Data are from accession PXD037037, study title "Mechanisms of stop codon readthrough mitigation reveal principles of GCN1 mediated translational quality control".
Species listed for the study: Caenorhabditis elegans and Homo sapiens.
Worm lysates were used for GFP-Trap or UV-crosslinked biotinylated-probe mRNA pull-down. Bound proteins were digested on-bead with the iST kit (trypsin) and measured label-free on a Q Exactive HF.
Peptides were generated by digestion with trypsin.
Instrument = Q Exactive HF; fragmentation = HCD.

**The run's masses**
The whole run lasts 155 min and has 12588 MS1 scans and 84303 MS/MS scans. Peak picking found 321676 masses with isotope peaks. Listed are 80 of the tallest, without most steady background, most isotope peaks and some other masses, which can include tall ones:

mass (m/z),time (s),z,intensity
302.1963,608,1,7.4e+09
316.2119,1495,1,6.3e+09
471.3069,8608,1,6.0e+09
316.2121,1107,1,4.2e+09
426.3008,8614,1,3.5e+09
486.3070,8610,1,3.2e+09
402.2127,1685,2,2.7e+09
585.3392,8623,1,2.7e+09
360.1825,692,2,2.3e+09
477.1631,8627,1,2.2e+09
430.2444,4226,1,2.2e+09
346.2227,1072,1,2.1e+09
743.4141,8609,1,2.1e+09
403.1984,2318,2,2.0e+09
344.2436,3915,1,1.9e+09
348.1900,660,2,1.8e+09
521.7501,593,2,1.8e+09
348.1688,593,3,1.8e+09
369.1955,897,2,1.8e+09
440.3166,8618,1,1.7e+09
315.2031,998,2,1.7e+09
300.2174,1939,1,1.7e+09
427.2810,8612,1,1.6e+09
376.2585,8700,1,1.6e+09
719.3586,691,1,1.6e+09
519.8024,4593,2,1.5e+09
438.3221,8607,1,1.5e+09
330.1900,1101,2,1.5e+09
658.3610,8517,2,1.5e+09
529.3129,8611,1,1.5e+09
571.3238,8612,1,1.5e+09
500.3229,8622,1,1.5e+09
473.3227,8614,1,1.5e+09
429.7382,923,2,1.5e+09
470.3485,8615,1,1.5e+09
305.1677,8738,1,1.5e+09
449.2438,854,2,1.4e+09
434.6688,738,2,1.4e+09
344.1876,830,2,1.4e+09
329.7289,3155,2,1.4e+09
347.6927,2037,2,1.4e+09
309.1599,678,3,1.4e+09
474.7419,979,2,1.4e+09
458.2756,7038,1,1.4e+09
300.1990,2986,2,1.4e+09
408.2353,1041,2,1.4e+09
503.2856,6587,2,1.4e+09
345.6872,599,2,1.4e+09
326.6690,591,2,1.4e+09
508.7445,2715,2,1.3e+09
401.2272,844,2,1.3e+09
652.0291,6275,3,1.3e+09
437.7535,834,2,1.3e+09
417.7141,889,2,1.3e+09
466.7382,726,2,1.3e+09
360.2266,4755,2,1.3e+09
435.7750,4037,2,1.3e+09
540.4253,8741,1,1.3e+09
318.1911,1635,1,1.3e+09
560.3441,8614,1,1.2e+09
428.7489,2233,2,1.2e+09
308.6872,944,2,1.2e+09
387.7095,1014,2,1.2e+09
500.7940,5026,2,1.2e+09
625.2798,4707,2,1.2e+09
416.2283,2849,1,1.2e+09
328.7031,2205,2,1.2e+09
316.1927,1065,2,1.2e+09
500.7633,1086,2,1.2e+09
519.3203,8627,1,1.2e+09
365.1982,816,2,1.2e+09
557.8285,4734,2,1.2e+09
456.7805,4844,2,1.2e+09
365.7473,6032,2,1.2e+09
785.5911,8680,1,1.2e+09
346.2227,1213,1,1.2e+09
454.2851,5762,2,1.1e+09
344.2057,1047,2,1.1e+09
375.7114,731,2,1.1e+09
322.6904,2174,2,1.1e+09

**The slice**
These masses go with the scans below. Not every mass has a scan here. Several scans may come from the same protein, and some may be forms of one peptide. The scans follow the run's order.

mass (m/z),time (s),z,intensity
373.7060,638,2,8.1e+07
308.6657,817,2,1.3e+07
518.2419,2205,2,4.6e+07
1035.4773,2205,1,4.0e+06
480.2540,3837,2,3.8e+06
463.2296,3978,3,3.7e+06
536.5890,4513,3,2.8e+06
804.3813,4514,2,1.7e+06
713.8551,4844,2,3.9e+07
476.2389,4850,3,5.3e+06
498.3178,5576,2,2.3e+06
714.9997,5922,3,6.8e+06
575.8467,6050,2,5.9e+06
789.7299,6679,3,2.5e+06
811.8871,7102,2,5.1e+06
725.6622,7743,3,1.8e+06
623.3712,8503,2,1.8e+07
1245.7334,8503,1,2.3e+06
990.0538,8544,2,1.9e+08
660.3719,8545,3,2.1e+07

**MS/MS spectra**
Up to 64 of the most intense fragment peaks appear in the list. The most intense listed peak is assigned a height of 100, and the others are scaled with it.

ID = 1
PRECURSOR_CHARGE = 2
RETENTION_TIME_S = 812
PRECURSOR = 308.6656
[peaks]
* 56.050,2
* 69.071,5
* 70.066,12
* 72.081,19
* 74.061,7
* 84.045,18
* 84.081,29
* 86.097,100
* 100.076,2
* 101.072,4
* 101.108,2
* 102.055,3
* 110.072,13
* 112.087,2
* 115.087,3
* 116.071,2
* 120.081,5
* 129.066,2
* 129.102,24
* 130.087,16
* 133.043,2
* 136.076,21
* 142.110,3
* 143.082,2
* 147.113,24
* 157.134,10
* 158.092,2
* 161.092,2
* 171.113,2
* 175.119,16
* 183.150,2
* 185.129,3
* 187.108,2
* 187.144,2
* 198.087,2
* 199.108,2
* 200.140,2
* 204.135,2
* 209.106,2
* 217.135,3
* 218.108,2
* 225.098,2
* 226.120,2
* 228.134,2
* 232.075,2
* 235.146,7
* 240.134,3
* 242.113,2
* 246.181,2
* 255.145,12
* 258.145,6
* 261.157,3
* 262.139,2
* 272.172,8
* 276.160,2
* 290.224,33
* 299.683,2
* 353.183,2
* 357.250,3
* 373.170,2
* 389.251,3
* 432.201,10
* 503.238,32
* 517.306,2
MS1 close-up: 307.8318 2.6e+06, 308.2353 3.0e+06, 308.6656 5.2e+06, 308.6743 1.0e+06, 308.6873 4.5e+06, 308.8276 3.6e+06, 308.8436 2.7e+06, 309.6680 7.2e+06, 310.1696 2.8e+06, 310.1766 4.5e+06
Putative peptide: no confident match

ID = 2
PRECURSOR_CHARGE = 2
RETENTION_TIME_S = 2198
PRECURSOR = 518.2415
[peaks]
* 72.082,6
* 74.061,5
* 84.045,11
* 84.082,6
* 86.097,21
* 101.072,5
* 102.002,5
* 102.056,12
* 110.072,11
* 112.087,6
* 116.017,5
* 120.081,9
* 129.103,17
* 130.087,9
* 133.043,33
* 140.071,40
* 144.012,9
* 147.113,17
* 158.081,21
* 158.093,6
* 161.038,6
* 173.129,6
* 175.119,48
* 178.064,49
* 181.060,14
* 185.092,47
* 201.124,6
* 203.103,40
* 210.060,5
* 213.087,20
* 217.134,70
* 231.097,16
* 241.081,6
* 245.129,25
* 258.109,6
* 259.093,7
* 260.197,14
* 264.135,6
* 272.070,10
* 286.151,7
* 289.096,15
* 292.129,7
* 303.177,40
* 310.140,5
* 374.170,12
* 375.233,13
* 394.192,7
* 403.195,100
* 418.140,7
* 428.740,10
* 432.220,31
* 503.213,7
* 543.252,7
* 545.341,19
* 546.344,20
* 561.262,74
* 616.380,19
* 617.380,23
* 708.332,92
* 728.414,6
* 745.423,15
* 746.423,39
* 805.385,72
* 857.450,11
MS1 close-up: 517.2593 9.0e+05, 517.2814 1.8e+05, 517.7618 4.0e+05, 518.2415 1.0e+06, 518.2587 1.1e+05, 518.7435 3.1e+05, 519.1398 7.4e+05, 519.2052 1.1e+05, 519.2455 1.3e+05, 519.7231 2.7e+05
Putative peptide: ETPFEEQR - almost certain, 99%
Protein: Peroxisomal membrane protein PEX14 (prx-14, Q93930)
Identified fragments: Imm-T (74.061) | Imm-E-18 (84.045) | Imm-Q (101.072) | a1 (102.056) | Imm-R-17 (112.087) | Imm-F (120.081) | y1-17 (158.093) | y1 (175.119) | a2 (203.103) | b2-18 (213.087) | internal PF-28 (217.134) | b2 (231.097) | internal EE-18 (241.081) | internal PF (245.129) | internal EQ (258.109) | internal EE (259.093) | y2-17 (286.151) | y2 (303.177) | b3-18 (310.140) | internal PFE (374.170) | y6-18^2 (394.192) | y6^2 (403.195) | y3 (432.220) | internal PFEE (503.213) | y4-18 (543.252) | y4 (561.262) | y5 (708.332) | y6 (805.385)

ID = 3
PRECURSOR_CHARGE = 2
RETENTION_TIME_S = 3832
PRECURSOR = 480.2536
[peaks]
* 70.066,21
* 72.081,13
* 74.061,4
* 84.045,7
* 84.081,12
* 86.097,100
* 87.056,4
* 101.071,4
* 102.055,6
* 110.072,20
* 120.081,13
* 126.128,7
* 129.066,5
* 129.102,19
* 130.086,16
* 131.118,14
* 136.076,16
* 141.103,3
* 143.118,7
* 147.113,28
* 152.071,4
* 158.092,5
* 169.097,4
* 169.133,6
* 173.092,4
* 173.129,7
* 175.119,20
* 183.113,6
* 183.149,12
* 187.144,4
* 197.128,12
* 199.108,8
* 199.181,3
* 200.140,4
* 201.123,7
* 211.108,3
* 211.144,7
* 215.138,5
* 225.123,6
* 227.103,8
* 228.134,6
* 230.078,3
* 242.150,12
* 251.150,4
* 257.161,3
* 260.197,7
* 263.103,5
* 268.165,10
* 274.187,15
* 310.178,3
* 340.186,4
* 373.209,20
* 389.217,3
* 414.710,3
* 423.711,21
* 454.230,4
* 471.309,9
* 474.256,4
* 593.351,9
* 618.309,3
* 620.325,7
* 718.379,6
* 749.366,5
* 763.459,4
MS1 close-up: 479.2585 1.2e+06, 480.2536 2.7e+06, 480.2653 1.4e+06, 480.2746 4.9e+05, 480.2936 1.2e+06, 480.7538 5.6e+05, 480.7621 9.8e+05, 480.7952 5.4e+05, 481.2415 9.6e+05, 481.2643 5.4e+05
Putative peptide: IPENMLSR - highly likely, 95%
Protein: EOG090X04TT (cox-15, Q22251)
Identified fragments: Imm-P (70.066) | Imm-E-18 (84.045) | Imm-L/I (86.097) | Imm-N (87.056) | Imm-E (102.055) | y1-17 (158.092) | y1 (175.119) | a2 (183.149) | b2 (211.144) | b3 (340.186) | y7-18^2 (414.710) | y7^2 (423.711) | b4 (454.230) | y5 (620.325) | y6 (749.366)

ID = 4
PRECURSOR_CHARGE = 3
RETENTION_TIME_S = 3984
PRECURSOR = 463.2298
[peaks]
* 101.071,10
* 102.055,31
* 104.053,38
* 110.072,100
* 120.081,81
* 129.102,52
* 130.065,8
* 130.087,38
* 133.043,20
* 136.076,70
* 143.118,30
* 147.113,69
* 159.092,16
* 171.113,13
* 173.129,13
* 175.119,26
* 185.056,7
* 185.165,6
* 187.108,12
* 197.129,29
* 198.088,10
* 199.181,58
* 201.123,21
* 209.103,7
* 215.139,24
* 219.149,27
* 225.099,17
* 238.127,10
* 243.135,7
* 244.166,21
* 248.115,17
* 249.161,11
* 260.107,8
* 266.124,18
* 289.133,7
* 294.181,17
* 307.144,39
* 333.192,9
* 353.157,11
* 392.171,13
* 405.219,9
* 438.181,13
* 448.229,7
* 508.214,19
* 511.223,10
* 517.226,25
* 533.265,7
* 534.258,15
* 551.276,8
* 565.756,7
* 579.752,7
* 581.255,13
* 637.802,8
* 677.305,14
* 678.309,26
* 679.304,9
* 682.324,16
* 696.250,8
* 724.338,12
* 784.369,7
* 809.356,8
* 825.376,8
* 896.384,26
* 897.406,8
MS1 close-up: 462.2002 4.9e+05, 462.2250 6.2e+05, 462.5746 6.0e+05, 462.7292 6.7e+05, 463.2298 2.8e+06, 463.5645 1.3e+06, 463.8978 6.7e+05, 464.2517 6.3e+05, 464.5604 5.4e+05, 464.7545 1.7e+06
Putative peptide: IIGAHSIEEMC[Carbamidomethyl]K - almost certain, 99%
Protein: 6-phosphogluconate dehydrogenase, decarboxylating (T25B9.9, Q17761)
Identified fragments: Imm-E (102.055) | Imm-M (104.053) | Imm-H (110.072) | y1-18 (129.102) | y1-17 (130.087) | Imm-C(cam) (133.043) | y1 (147.113) | a2 (199.181) | internal GAH (266.124) | y2-18 (289.133) | y2 (307.144) | internal GAHS (353.157) | y3 (438.181) | y8^2 (517.226) | y10^2 (581.255) | y11^2 (637.802) | y6 (809.356) | y7 (896.384)

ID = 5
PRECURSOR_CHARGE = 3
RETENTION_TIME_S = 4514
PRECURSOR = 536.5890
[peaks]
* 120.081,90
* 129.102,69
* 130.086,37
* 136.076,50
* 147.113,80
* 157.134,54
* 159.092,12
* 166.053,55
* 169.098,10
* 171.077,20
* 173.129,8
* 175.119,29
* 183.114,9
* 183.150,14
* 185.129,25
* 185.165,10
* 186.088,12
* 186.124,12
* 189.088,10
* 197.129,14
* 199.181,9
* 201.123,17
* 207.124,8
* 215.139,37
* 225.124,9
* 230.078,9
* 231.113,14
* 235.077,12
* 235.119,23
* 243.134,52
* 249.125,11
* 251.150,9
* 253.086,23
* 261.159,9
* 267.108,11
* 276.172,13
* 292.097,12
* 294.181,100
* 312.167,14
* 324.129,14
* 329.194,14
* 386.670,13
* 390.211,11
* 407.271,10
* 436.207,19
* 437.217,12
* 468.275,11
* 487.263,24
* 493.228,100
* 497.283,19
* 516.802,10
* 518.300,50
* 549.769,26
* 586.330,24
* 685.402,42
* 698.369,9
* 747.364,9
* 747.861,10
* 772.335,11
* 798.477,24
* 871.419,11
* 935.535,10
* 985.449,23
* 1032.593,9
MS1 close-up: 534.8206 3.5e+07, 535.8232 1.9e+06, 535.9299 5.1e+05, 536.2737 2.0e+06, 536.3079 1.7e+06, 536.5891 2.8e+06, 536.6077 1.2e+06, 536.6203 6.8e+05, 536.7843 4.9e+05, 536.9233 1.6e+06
Putative peptide: HDRYEAVNLVTGSM[Oxidation] - highly likely, 90%
Protein: DUF1525 domain-containing protein (d1054.10, Q18943)
Identified fragments: Imm-Y (136.076) | y1 (166.053) | y2-64 (189.088) | y2-18 (235.077) | y2 (253.086) | y3-18 (292.097) | b6^2 (386.670) | b7^2 (436.207) | b8^2 (493.228) | b9^2 (549.769) | b6 (772.335) | b8 (985.449)

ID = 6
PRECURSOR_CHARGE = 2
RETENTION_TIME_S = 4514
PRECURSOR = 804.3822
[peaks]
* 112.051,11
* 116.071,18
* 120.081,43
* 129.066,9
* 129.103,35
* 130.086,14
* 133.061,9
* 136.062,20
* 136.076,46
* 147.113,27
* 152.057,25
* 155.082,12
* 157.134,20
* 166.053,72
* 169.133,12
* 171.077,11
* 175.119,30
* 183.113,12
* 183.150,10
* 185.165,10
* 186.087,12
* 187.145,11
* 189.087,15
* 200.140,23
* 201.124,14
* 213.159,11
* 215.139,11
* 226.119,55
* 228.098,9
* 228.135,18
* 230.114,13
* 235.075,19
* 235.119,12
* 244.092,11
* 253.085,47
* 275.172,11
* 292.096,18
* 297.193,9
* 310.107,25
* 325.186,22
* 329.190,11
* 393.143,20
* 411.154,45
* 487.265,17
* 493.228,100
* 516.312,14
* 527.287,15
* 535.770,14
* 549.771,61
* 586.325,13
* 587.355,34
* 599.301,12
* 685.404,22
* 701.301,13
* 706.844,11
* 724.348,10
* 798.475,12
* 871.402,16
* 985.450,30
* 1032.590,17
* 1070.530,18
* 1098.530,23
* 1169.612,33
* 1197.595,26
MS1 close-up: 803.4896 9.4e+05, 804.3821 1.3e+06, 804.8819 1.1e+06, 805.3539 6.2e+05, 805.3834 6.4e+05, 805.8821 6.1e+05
The same neutral mass as scan 5, at another charge and at about the same time. Recurring here: scan 5's b8, b8^2, b9^2, y1 and y2.
Putative peptide: HDRYEAVNLVTGSM[Oxidation] - almost certain, 99%
Protein: DUF1525 domain-containing protein (d1054.10, Q18943)
Identified fragments: Imm-Y (136.076) | y1 (166.053) | internal VT-18 (183.113) | internal LV-28 (185.165) | y2-64 (189.087) | internal NL-28 (200.140) | internal VT (201.124) | internal LV (213.159) | internal NL (228.135) | y2-18 (235.075) | y2 (253.085) | y3-18 (292.096) | y3 (310.107) | y4-18 (393.143) | y4 (411.154) | b8^2 (493.228) | b9^2 (549.771) | b10^2 (599.301) | b5 (701.301) | b7 (871.402) | b8 (985.450) | b9 (1098.530) | a10 (1169.612) | b10 (1197.595)

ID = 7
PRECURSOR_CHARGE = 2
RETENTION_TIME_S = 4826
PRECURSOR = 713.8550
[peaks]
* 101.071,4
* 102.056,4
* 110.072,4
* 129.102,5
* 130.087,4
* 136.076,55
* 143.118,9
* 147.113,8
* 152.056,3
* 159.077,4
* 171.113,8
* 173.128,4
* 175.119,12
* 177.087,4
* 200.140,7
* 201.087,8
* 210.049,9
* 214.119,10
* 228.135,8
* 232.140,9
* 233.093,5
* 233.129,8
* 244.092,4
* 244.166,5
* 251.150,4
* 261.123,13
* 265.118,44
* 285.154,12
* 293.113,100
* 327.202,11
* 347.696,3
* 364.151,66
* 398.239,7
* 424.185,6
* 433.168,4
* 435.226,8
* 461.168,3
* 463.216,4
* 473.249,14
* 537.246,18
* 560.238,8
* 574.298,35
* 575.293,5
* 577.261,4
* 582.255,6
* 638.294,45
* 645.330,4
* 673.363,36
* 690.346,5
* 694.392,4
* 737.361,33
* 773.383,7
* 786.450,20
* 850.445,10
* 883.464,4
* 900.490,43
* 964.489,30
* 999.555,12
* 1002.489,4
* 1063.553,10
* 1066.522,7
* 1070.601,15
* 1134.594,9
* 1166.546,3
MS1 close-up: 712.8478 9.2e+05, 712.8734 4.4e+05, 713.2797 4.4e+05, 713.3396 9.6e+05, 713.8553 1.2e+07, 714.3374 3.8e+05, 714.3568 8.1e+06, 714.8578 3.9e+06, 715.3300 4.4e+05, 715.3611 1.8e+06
Putative peptide: YEAVNLVTGSM[Oxidation]AR - almost certain, 99%
Protein: DUF1525 domain-containing protein (d1054.10, Q18943)
Identified fragments: Imm-E (102.056) | Imm-Y (136.076) | internal AV-28 (143.118) | internal TG (159.077) | internal AV (171.113) | y1 (175.119) | internal NL-28 (200.140) | internal EA (201.087) | internal VN (214.119) | internal NL (228.135) | a2 (265.118) | internal AVN (285.154) | b2 (293.113) | internal VNL (327.202) | b3 (364.151) | internal AVNL (398.239) | a4 (435.226) | b4 (463.216) | y5-64 (473.249) | y5 (537.246) | b5-17 (560.238) | y6-64 (574.298) | b5 (577.261) | y6 (638.294) | y7-64 (673.363) | b6 (690.346) | y7 (737.361) | y8-64 (786.450) | y8 (850.445) | y9-64 (900.490) | y9 (964.489) | y10-64 (999.555) | y10 (1063.553) | y11-64 (1070.601) | y11 (1134.594)

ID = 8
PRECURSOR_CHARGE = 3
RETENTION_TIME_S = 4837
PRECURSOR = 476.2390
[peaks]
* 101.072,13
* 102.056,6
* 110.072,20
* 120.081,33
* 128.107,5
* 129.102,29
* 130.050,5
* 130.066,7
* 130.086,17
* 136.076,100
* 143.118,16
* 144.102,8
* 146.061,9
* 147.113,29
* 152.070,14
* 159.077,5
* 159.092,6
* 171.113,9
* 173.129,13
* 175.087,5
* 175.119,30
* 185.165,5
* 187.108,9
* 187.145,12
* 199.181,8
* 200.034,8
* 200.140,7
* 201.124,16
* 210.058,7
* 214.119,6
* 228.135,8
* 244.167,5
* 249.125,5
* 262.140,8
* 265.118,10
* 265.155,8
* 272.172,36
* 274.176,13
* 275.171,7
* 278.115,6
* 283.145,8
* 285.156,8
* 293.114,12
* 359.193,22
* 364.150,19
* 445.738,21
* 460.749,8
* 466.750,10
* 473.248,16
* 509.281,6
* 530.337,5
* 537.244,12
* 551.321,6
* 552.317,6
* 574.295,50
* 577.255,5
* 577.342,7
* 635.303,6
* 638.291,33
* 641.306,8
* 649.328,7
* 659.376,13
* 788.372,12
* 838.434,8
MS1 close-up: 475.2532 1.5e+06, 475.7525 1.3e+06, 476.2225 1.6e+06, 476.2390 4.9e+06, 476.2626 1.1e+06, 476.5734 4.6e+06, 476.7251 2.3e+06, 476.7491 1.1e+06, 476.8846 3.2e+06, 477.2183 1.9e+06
The same neutral mass as scan 7, at another charge and at about the same time. Shared peaks include that scan's b2, b3, b5, y1, y5 and y6.
Putative peptide: YEAVNLVTGSM[Oxidation]AR - almost certain, 99%
Protein: DUF1525 domain-containing protein (d1054.10, Q18943)
Identified fragments: Imm-E (102.056) | Imm-Y (136.076) | y1 (175.119) | a2 (265.118) | internal AVN (285.156) | b2 (293.114) | b3 (364.150) | y5-64 (473.248) | y5 (537.244) | y6-64 (574.295) | b5 (577.255) | y6 (638.291)

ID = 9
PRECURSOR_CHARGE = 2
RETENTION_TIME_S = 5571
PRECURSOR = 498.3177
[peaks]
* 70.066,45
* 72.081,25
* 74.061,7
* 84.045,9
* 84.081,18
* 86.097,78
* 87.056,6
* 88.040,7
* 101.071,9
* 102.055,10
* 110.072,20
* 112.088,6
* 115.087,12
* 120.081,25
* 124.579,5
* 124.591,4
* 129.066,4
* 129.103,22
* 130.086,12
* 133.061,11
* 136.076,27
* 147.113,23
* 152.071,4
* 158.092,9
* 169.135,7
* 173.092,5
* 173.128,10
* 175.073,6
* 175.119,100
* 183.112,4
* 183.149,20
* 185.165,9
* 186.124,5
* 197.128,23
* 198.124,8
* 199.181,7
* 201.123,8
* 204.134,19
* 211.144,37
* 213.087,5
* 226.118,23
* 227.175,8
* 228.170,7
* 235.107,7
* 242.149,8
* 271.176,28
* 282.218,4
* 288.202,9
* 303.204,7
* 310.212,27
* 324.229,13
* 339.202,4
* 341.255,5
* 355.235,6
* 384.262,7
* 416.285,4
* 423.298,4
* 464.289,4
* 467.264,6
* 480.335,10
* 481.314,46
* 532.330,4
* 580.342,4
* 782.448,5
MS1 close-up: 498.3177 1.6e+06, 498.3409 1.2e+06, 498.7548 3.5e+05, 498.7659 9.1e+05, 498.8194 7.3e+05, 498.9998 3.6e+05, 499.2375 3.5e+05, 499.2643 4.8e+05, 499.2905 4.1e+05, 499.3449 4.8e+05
Putative peptide: PQIQILVGK - highly likely, 90%
Protein: DUF1525 domain-containing protein (d1054.10, Q18943)
Identified fragments: Imm-P (70.066) | Imm-V (72.081) | Imm-Q-17 (84.045) | Imm-K-17 (84.081) | Imm-L/I (86.097) | Imm-Q (101.071) | y1-18 (129.103) | y1-17 (130.086) | y1 (147.113) | y2-18 (186.124) | a2 (198.124) | y2 (204.134) | b2 (226.118) | y3 (303.204) | b3 (339.202) | internal IQI (355.235) | y4 (416.285) | b4 (467.264) | b5 (580.342)

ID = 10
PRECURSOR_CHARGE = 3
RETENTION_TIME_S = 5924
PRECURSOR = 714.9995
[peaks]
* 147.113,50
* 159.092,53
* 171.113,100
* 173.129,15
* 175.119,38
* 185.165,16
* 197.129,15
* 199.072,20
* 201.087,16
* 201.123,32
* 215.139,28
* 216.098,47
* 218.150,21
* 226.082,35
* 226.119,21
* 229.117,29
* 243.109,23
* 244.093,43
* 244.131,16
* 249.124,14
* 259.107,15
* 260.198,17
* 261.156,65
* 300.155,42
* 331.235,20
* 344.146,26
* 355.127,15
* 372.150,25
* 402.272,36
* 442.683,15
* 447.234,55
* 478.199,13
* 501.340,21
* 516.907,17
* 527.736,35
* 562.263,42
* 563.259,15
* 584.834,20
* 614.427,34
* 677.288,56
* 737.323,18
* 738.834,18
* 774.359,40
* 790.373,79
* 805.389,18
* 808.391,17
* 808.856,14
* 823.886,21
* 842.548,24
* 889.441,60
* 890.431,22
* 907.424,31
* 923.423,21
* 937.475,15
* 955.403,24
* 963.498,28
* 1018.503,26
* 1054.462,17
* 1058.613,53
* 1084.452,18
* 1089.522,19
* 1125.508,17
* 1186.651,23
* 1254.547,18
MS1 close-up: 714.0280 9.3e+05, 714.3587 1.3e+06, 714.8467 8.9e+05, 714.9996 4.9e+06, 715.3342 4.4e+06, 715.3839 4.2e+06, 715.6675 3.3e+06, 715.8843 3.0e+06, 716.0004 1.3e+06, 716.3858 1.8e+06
Putative peptide: AVELNHDQM[Oxidation]AEVLDDWNK - almost certain, 99%
Protein: 6-phosphogluconate dehydrogenase, decarboxylating (T25B9.9, Q17761)
Identified fragments: y1 (147.113) | Imm-W (159.092) | b2 (171.113) | internal AE (201.087) | internal VE-28 (201.123) | internal VE (229.117) | y2-17 (244.131) | y2 (261.156) | b3 (300.155) | internal LDD (344.146) | y3 (447.234) | b9^2 (527.736) | y4 (562.263) | b10^2 (563.259) | y5 (677.288) | y6 (790.373) | y13^2 (808.856) | y7 (889.441) | b8 (907.424) | b9 (1054.462) | y9 (1089.522) | b10 (1125.508) | b11 (1254.547)
Likely also present: NEQSEEVIVAAIK [z=2] - b2 (244.093) | y2 (260.198) | y3 (331.235) | b3 (372.150) | y4 (402.272) | y5 (501.340) | y6 (614.427) | y10 (1058.613)

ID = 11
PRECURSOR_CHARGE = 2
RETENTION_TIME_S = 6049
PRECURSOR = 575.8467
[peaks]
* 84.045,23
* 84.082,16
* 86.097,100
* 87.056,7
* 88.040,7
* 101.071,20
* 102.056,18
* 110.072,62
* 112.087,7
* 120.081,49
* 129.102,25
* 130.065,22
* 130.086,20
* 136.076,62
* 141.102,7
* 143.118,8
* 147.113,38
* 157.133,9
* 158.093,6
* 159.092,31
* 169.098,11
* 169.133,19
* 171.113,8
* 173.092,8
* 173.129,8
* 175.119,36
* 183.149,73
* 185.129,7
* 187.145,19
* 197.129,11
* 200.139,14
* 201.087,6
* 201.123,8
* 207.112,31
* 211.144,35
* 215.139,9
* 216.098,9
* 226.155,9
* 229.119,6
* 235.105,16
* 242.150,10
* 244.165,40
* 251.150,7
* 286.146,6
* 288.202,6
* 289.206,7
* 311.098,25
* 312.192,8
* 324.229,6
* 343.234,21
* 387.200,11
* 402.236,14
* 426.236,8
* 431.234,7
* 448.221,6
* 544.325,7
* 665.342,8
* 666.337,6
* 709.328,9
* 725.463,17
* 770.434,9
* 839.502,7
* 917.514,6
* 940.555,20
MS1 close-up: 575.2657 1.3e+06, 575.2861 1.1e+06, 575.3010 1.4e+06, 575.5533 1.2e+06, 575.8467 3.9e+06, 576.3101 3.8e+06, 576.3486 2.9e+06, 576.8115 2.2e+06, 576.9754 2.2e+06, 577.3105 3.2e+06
Putative peptide: PLTNPLLSAPK - almost certain, 99%
Protein: DUF1525 domain-containing protein (d1054.10, Q18943)
Identified fragments: Imm-K-17 (84.082) | Imm-L/I (86.097) | Imm-N (87.056) | y1-18 (129.102) | y1-17 (130.086) | y1 (147.113) | a2 (183.149) | b2 (211.144) | y2-18 (226.155) | y2 (244.165) | b3 (312.192) | internal PLL (324.229) | y4 (402.236) | b4 (426.236) | y7 (725.463) | y8 (839.502) | y9 (940.555)

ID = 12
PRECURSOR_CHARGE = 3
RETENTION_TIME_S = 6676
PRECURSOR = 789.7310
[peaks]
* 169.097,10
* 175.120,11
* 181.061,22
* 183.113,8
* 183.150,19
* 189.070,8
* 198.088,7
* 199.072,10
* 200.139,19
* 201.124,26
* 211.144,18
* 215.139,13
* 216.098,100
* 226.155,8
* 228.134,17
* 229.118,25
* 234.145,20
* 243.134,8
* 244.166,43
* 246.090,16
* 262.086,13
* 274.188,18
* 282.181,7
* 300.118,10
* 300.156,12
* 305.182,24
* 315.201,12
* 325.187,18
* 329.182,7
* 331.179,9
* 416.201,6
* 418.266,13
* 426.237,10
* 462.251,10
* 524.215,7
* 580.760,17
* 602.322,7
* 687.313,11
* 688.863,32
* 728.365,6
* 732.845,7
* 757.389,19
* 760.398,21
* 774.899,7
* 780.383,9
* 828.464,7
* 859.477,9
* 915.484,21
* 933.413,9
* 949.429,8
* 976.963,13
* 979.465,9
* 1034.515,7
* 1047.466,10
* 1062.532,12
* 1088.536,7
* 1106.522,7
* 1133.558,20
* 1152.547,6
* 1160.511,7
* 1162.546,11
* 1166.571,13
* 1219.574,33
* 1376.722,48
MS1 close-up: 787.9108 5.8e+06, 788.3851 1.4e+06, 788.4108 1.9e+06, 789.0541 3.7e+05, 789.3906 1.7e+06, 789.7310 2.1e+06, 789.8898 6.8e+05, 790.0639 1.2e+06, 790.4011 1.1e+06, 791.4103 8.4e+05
Putative peptide: SQIGTENM[Oxidation]IPIGGHPQMMIAPK selected as M+1 - highly likely, 90%
Protein: Peroxisomal membrane protein PEX14 (prx-14, Q93930)
Identified fragments: b2-18 (198.088) | b2-17 (199.072) | b2 (216.098) | y2-18 (226.155) | internal IGG (228.134) | y2 (244.166) | internal IAP (282.181) | y3 (315.201) | internal PIGG (325.187) | b3 (329.182) | y13^2 (688.863) | y8 (915.484) | y11 (1166.571) | y13 (1376.722)

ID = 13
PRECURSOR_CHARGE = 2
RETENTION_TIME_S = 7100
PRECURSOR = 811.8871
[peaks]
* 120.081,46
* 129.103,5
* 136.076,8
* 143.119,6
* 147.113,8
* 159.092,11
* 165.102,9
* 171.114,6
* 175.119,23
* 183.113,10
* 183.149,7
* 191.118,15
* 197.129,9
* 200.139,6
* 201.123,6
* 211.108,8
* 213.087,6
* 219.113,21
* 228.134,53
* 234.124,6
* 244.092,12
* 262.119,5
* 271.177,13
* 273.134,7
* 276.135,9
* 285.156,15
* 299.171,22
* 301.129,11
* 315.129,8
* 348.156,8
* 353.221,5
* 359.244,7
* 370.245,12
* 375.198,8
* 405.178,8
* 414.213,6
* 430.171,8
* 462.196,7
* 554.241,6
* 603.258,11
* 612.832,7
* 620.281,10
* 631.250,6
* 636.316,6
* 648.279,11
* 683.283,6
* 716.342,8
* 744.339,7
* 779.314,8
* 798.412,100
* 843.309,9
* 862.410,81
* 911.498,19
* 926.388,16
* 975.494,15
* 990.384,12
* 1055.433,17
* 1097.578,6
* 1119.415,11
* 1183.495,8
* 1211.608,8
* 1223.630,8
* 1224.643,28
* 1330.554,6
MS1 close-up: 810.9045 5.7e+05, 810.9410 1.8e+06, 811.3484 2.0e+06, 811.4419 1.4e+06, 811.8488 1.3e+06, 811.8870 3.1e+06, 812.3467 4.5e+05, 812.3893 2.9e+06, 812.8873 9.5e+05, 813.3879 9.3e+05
Putative peptide: FAENWIPENM[Oxidation]LSR - almost certain, 99%
Protein: EOG090X04TT (cox-15, Q22251)
Identified fragments: Imm-F (120.081) | Imm-W (159.092) | y1 (175.119) | a2 (191.118) | b2 (219.113) | internal AEN (315.129) | b3 (348.156) | internal NWI (414.213) | internal ENW (430.171) | b4 (462.196) | a5 (620.281) | b5-17 (631.250) | y5 (636.316) | b5 (648.279) | b6-17 (744.339) | y7-64 (798.412) | y7 (862.410) | y8-64 (911.498) | y8 (975.494) | y9-64 (1097.578)

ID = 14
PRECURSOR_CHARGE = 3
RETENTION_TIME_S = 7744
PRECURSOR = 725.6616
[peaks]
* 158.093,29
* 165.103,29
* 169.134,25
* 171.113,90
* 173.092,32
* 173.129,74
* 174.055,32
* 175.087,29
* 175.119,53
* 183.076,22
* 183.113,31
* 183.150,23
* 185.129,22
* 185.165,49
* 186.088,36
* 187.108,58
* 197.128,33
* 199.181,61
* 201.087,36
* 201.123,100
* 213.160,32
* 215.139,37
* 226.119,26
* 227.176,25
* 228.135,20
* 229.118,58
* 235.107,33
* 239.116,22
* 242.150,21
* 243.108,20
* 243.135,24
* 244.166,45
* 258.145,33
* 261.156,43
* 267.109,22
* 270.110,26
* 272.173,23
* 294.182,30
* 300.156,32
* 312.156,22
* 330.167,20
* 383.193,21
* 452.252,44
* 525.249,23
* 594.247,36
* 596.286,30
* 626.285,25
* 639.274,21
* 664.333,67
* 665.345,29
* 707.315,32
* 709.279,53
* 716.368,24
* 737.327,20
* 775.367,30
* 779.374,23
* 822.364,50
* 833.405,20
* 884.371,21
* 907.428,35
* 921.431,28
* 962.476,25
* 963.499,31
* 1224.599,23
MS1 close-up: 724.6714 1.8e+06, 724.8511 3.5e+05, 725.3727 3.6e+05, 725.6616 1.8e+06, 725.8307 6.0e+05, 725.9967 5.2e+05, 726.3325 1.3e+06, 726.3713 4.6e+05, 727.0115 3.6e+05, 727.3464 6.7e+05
Against scan 10, this peptide measures about 31.99 Da heavier. Shared peaks include scan 10's b2, b3, b8 and y2. Shifted by that mass: scan 10's y4 to 594.247, y5 to 709.279, y6 to 822.364, y7 to 921.431.
Putative peptide: AVELNHDQM[Oxidation]AEVLDDW[Dioxidation]NK - highly likely, 90%
Protein: 6-phosphogluconate dehydrogenase, decarboxylating (T25B9.9, Q17761)
Identified fragments: b2 (171.113) | y2 (261.156) | b3 (300.156) | y4 (594.247) | y5 (709.279) | b7 (779.374) | y6 (822.364) | b8 (907.428) | y7 (921.431)

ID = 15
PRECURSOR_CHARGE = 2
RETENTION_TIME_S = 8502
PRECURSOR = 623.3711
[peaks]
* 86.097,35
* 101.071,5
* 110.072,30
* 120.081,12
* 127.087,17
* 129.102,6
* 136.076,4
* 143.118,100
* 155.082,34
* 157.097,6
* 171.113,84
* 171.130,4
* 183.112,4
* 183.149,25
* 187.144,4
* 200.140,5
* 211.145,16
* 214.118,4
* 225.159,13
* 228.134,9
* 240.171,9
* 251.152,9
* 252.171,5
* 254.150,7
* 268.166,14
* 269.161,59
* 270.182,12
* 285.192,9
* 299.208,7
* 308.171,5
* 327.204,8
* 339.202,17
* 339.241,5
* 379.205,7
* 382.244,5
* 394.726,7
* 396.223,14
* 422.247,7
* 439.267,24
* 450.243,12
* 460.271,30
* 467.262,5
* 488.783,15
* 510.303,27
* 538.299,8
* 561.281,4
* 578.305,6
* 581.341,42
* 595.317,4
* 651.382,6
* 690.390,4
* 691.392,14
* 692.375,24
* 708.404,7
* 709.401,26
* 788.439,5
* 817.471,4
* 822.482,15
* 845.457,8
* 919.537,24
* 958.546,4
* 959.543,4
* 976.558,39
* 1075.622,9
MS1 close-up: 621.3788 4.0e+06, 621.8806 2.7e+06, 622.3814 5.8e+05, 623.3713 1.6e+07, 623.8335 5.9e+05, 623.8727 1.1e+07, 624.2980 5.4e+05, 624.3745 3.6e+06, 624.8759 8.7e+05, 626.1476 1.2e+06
Putative peptide: GIVGPLQAAGLHL - almost certain, 99%
Protein: DUF1525 domain-containing protein (d1054.10, Q18943)
Identified fragments: Imm-L/I (86.097) | Imm-Q (101.071) | Imm-H (110.072) | internal GP-28 (127.087) | internal VG-28 (129.102) | a2 (143.118) | internal GP (155.082) | internal VG (157.097) | b2 (171.113) | internal PL-28 (183.149) | internal PL (211.145) | y2-18 (251.152) | b3-18 (252.171) | internal VGP (254.150) | internal GPL (268.166) | y2 (269.161) | b3 (270.182) | a4 (299.208) | internal GLH (308.171) | b4 (327.204) | internal PLQ (339.202) | y3 (382.244) | internal GPLQ (396.223) | y4 (439.267) | y9^2 (460.271) | y10^2 (488.783) | y5 (510.303) | internal PLQAAG (538.299) | y6 (581.341) | y7-17 (692.375) | y7 (709.401) | y8 (822.482) | y9 (919.537) | y10 (976.558) | y11 (1075.622)

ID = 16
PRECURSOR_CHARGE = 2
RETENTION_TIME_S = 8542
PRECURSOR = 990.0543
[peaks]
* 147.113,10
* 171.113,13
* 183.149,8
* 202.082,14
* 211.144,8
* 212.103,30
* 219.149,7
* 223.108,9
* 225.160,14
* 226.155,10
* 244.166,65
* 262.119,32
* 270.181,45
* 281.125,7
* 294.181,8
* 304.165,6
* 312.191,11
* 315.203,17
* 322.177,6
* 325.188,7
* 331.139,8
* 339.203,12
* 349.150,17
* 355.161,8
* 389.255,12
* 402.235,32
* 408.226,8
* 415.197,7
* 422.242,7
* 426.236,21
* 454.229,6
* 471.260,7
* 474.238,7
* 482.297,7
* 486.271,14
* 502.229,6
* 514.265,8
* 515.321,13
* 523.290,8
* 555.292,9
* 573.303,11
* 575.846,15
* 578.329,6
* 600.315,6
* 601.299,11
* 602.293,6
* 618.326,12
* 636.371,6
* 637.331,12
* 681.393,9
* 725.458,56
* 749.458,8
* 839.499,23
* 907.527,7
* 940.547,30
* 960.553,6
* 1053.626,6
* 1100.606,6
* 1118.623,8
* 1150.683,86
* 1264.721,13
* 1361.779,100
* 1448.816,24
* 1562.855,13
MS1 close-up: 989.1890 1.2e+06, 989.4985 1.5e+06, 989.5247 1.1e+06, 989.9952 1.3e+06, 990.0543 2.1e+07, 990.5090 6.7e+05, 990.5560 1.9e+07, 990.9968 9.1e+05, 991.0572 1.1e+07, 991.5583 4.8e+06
Against scan 11, this peptide measures about 828.42 Da heavier. Shared peaks include that scan's y1, y2, y4, y7, y8 and y9.
Putative peptide: LGVFNSPNPLTNPLLSAPK - almost certain, 99%
Protein: DUF1525 domain-containing protein (d1054.10, Q18943)
Identified fragments: y1 (147.113) | b2 (171.113) | internal PL-28 (183.149) | internal NS (202.082) | internal PL (211.144) | internal PN (212.103) | y2-18 (226.155) | y2 (244.166) | internal FN (262.119) | b3 (270.181) | internal PLT-18 (294.181) | internal GVF (304.165) | internal PLT (312.191) | y3 (315.203) | internal NPL (325.188) | internal FNS-18 (331.139) | internal FNS (349.150) | y4 (402.235) | internal PNPL (422.242) | internal NPLT (426.236) | internal PLLSA (482.297) | b5-17 (514.265) | y5 (515.321) | internal PNPLT (523.290) | y11^2 (575.846) | b6-18 (600.315) | b6-17 (601.299) | b6 (618.326) | internal PLTNPL (636.371) | internal PNPLTN (637.331) | y13^2 (681.393) | y7 (725.458) | y8 (839.499) | y9 (940.547) | y10 (1053.626) | y11 (1150.683) | y12 (1264.721) | y13 (1361.779) | y14 (1448.816) | y15 (1562.855)

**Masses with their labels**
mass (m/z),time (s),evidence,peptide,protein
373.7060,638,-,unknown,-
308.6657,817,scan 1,unknown,-
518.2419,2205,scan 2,ETPFEEQR,prx-14
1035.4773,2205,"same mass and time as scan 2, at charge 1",ETPFEEQR,prx-14
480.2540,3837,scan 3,IPENMLSR,cox-15
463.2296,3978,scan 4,IIGAHSIEEMC[Carbamidomethyl]K,T25B9.9
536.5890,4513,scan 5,HDRYEAVNLVTGSM[Oxidation],DUF1525 domain-containing protein (Q18943)
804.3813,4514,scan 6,HDRYEAVNLVTGSM[Oxidation],DUF1525 domain-containing protein (Q18943)
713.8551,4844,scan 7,YEAVNLVTGSM[Oxidation]AR,DUF1525 domain-containing protein (Q18943)
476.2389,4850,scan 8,YEAVNLVTGSM[Oxidation]AR,DUF1525 domain-containing protein (Q18943)
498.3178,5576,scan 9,PQIQILVGK,DUF1525 domain-containing protein (Q18943)
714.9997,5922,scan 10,AVELNHDQM[Oxidation]AEVLDDWNK,T25B9.9
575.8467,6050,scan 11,PLTNPLLSAPK,DUF1525 domain-containing protein (Q18943)
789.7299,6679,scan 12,SQIGTENM[Oxidation]IPIGGHPQMMIAPK selected as M+1,prx-14
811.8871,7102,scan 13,FAENWIPENM[Oxidation]LSR,cox-15
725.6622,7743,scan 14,AVELNHDQM[Oxidation]AEVLDDW[Dioxidation]NK,T25B9.9
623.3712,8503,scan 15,GIVGPLQAAGLHL,DUF1525 domain-containing protein (Q18943)
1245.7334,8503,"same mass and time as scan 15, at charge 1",GIVGPLQAAGLHL,DUF1525 domain-containing protein (Q18943)
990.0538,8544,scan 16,LGVFNSPNPLTNPLLSAPK,DUF1525 domain-containing protein (Q18943)
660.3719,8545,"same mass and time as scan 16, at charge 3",LGVFNSPNPLTNPLLSAPK,DUF1525 domain-containing protein (Q18943)

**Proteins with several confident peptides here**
- Scans 2 and 12: 2 peptides of Peroxisomal membrane protein PEX14 (prx-14, Q93930). These scans cover residues 28-35 and 62-83 of its 258 residues.
- Scans 3 and 13: 2 peptides of EOG090X04TT (cox-15, Q22251). These scans cover residues 281-293 of its 395 residues.
- Scans 4, 10 and 14: 2 peptides of 6-phosphogluconate dehydrogenase, decarboxylating (T25B9.9, Q17761). These scans cover residues 52-63 and 207-224 of its 484 residues.
- Scans 5, 6, 7, 8, 9, 11, 15 and 16: 6 peptides of DUF1525 domain-containing protein (d1054.10, Q18943). These scans cover residues 61-79, 98-106, 139-154 and 176-188 of its 188 residues.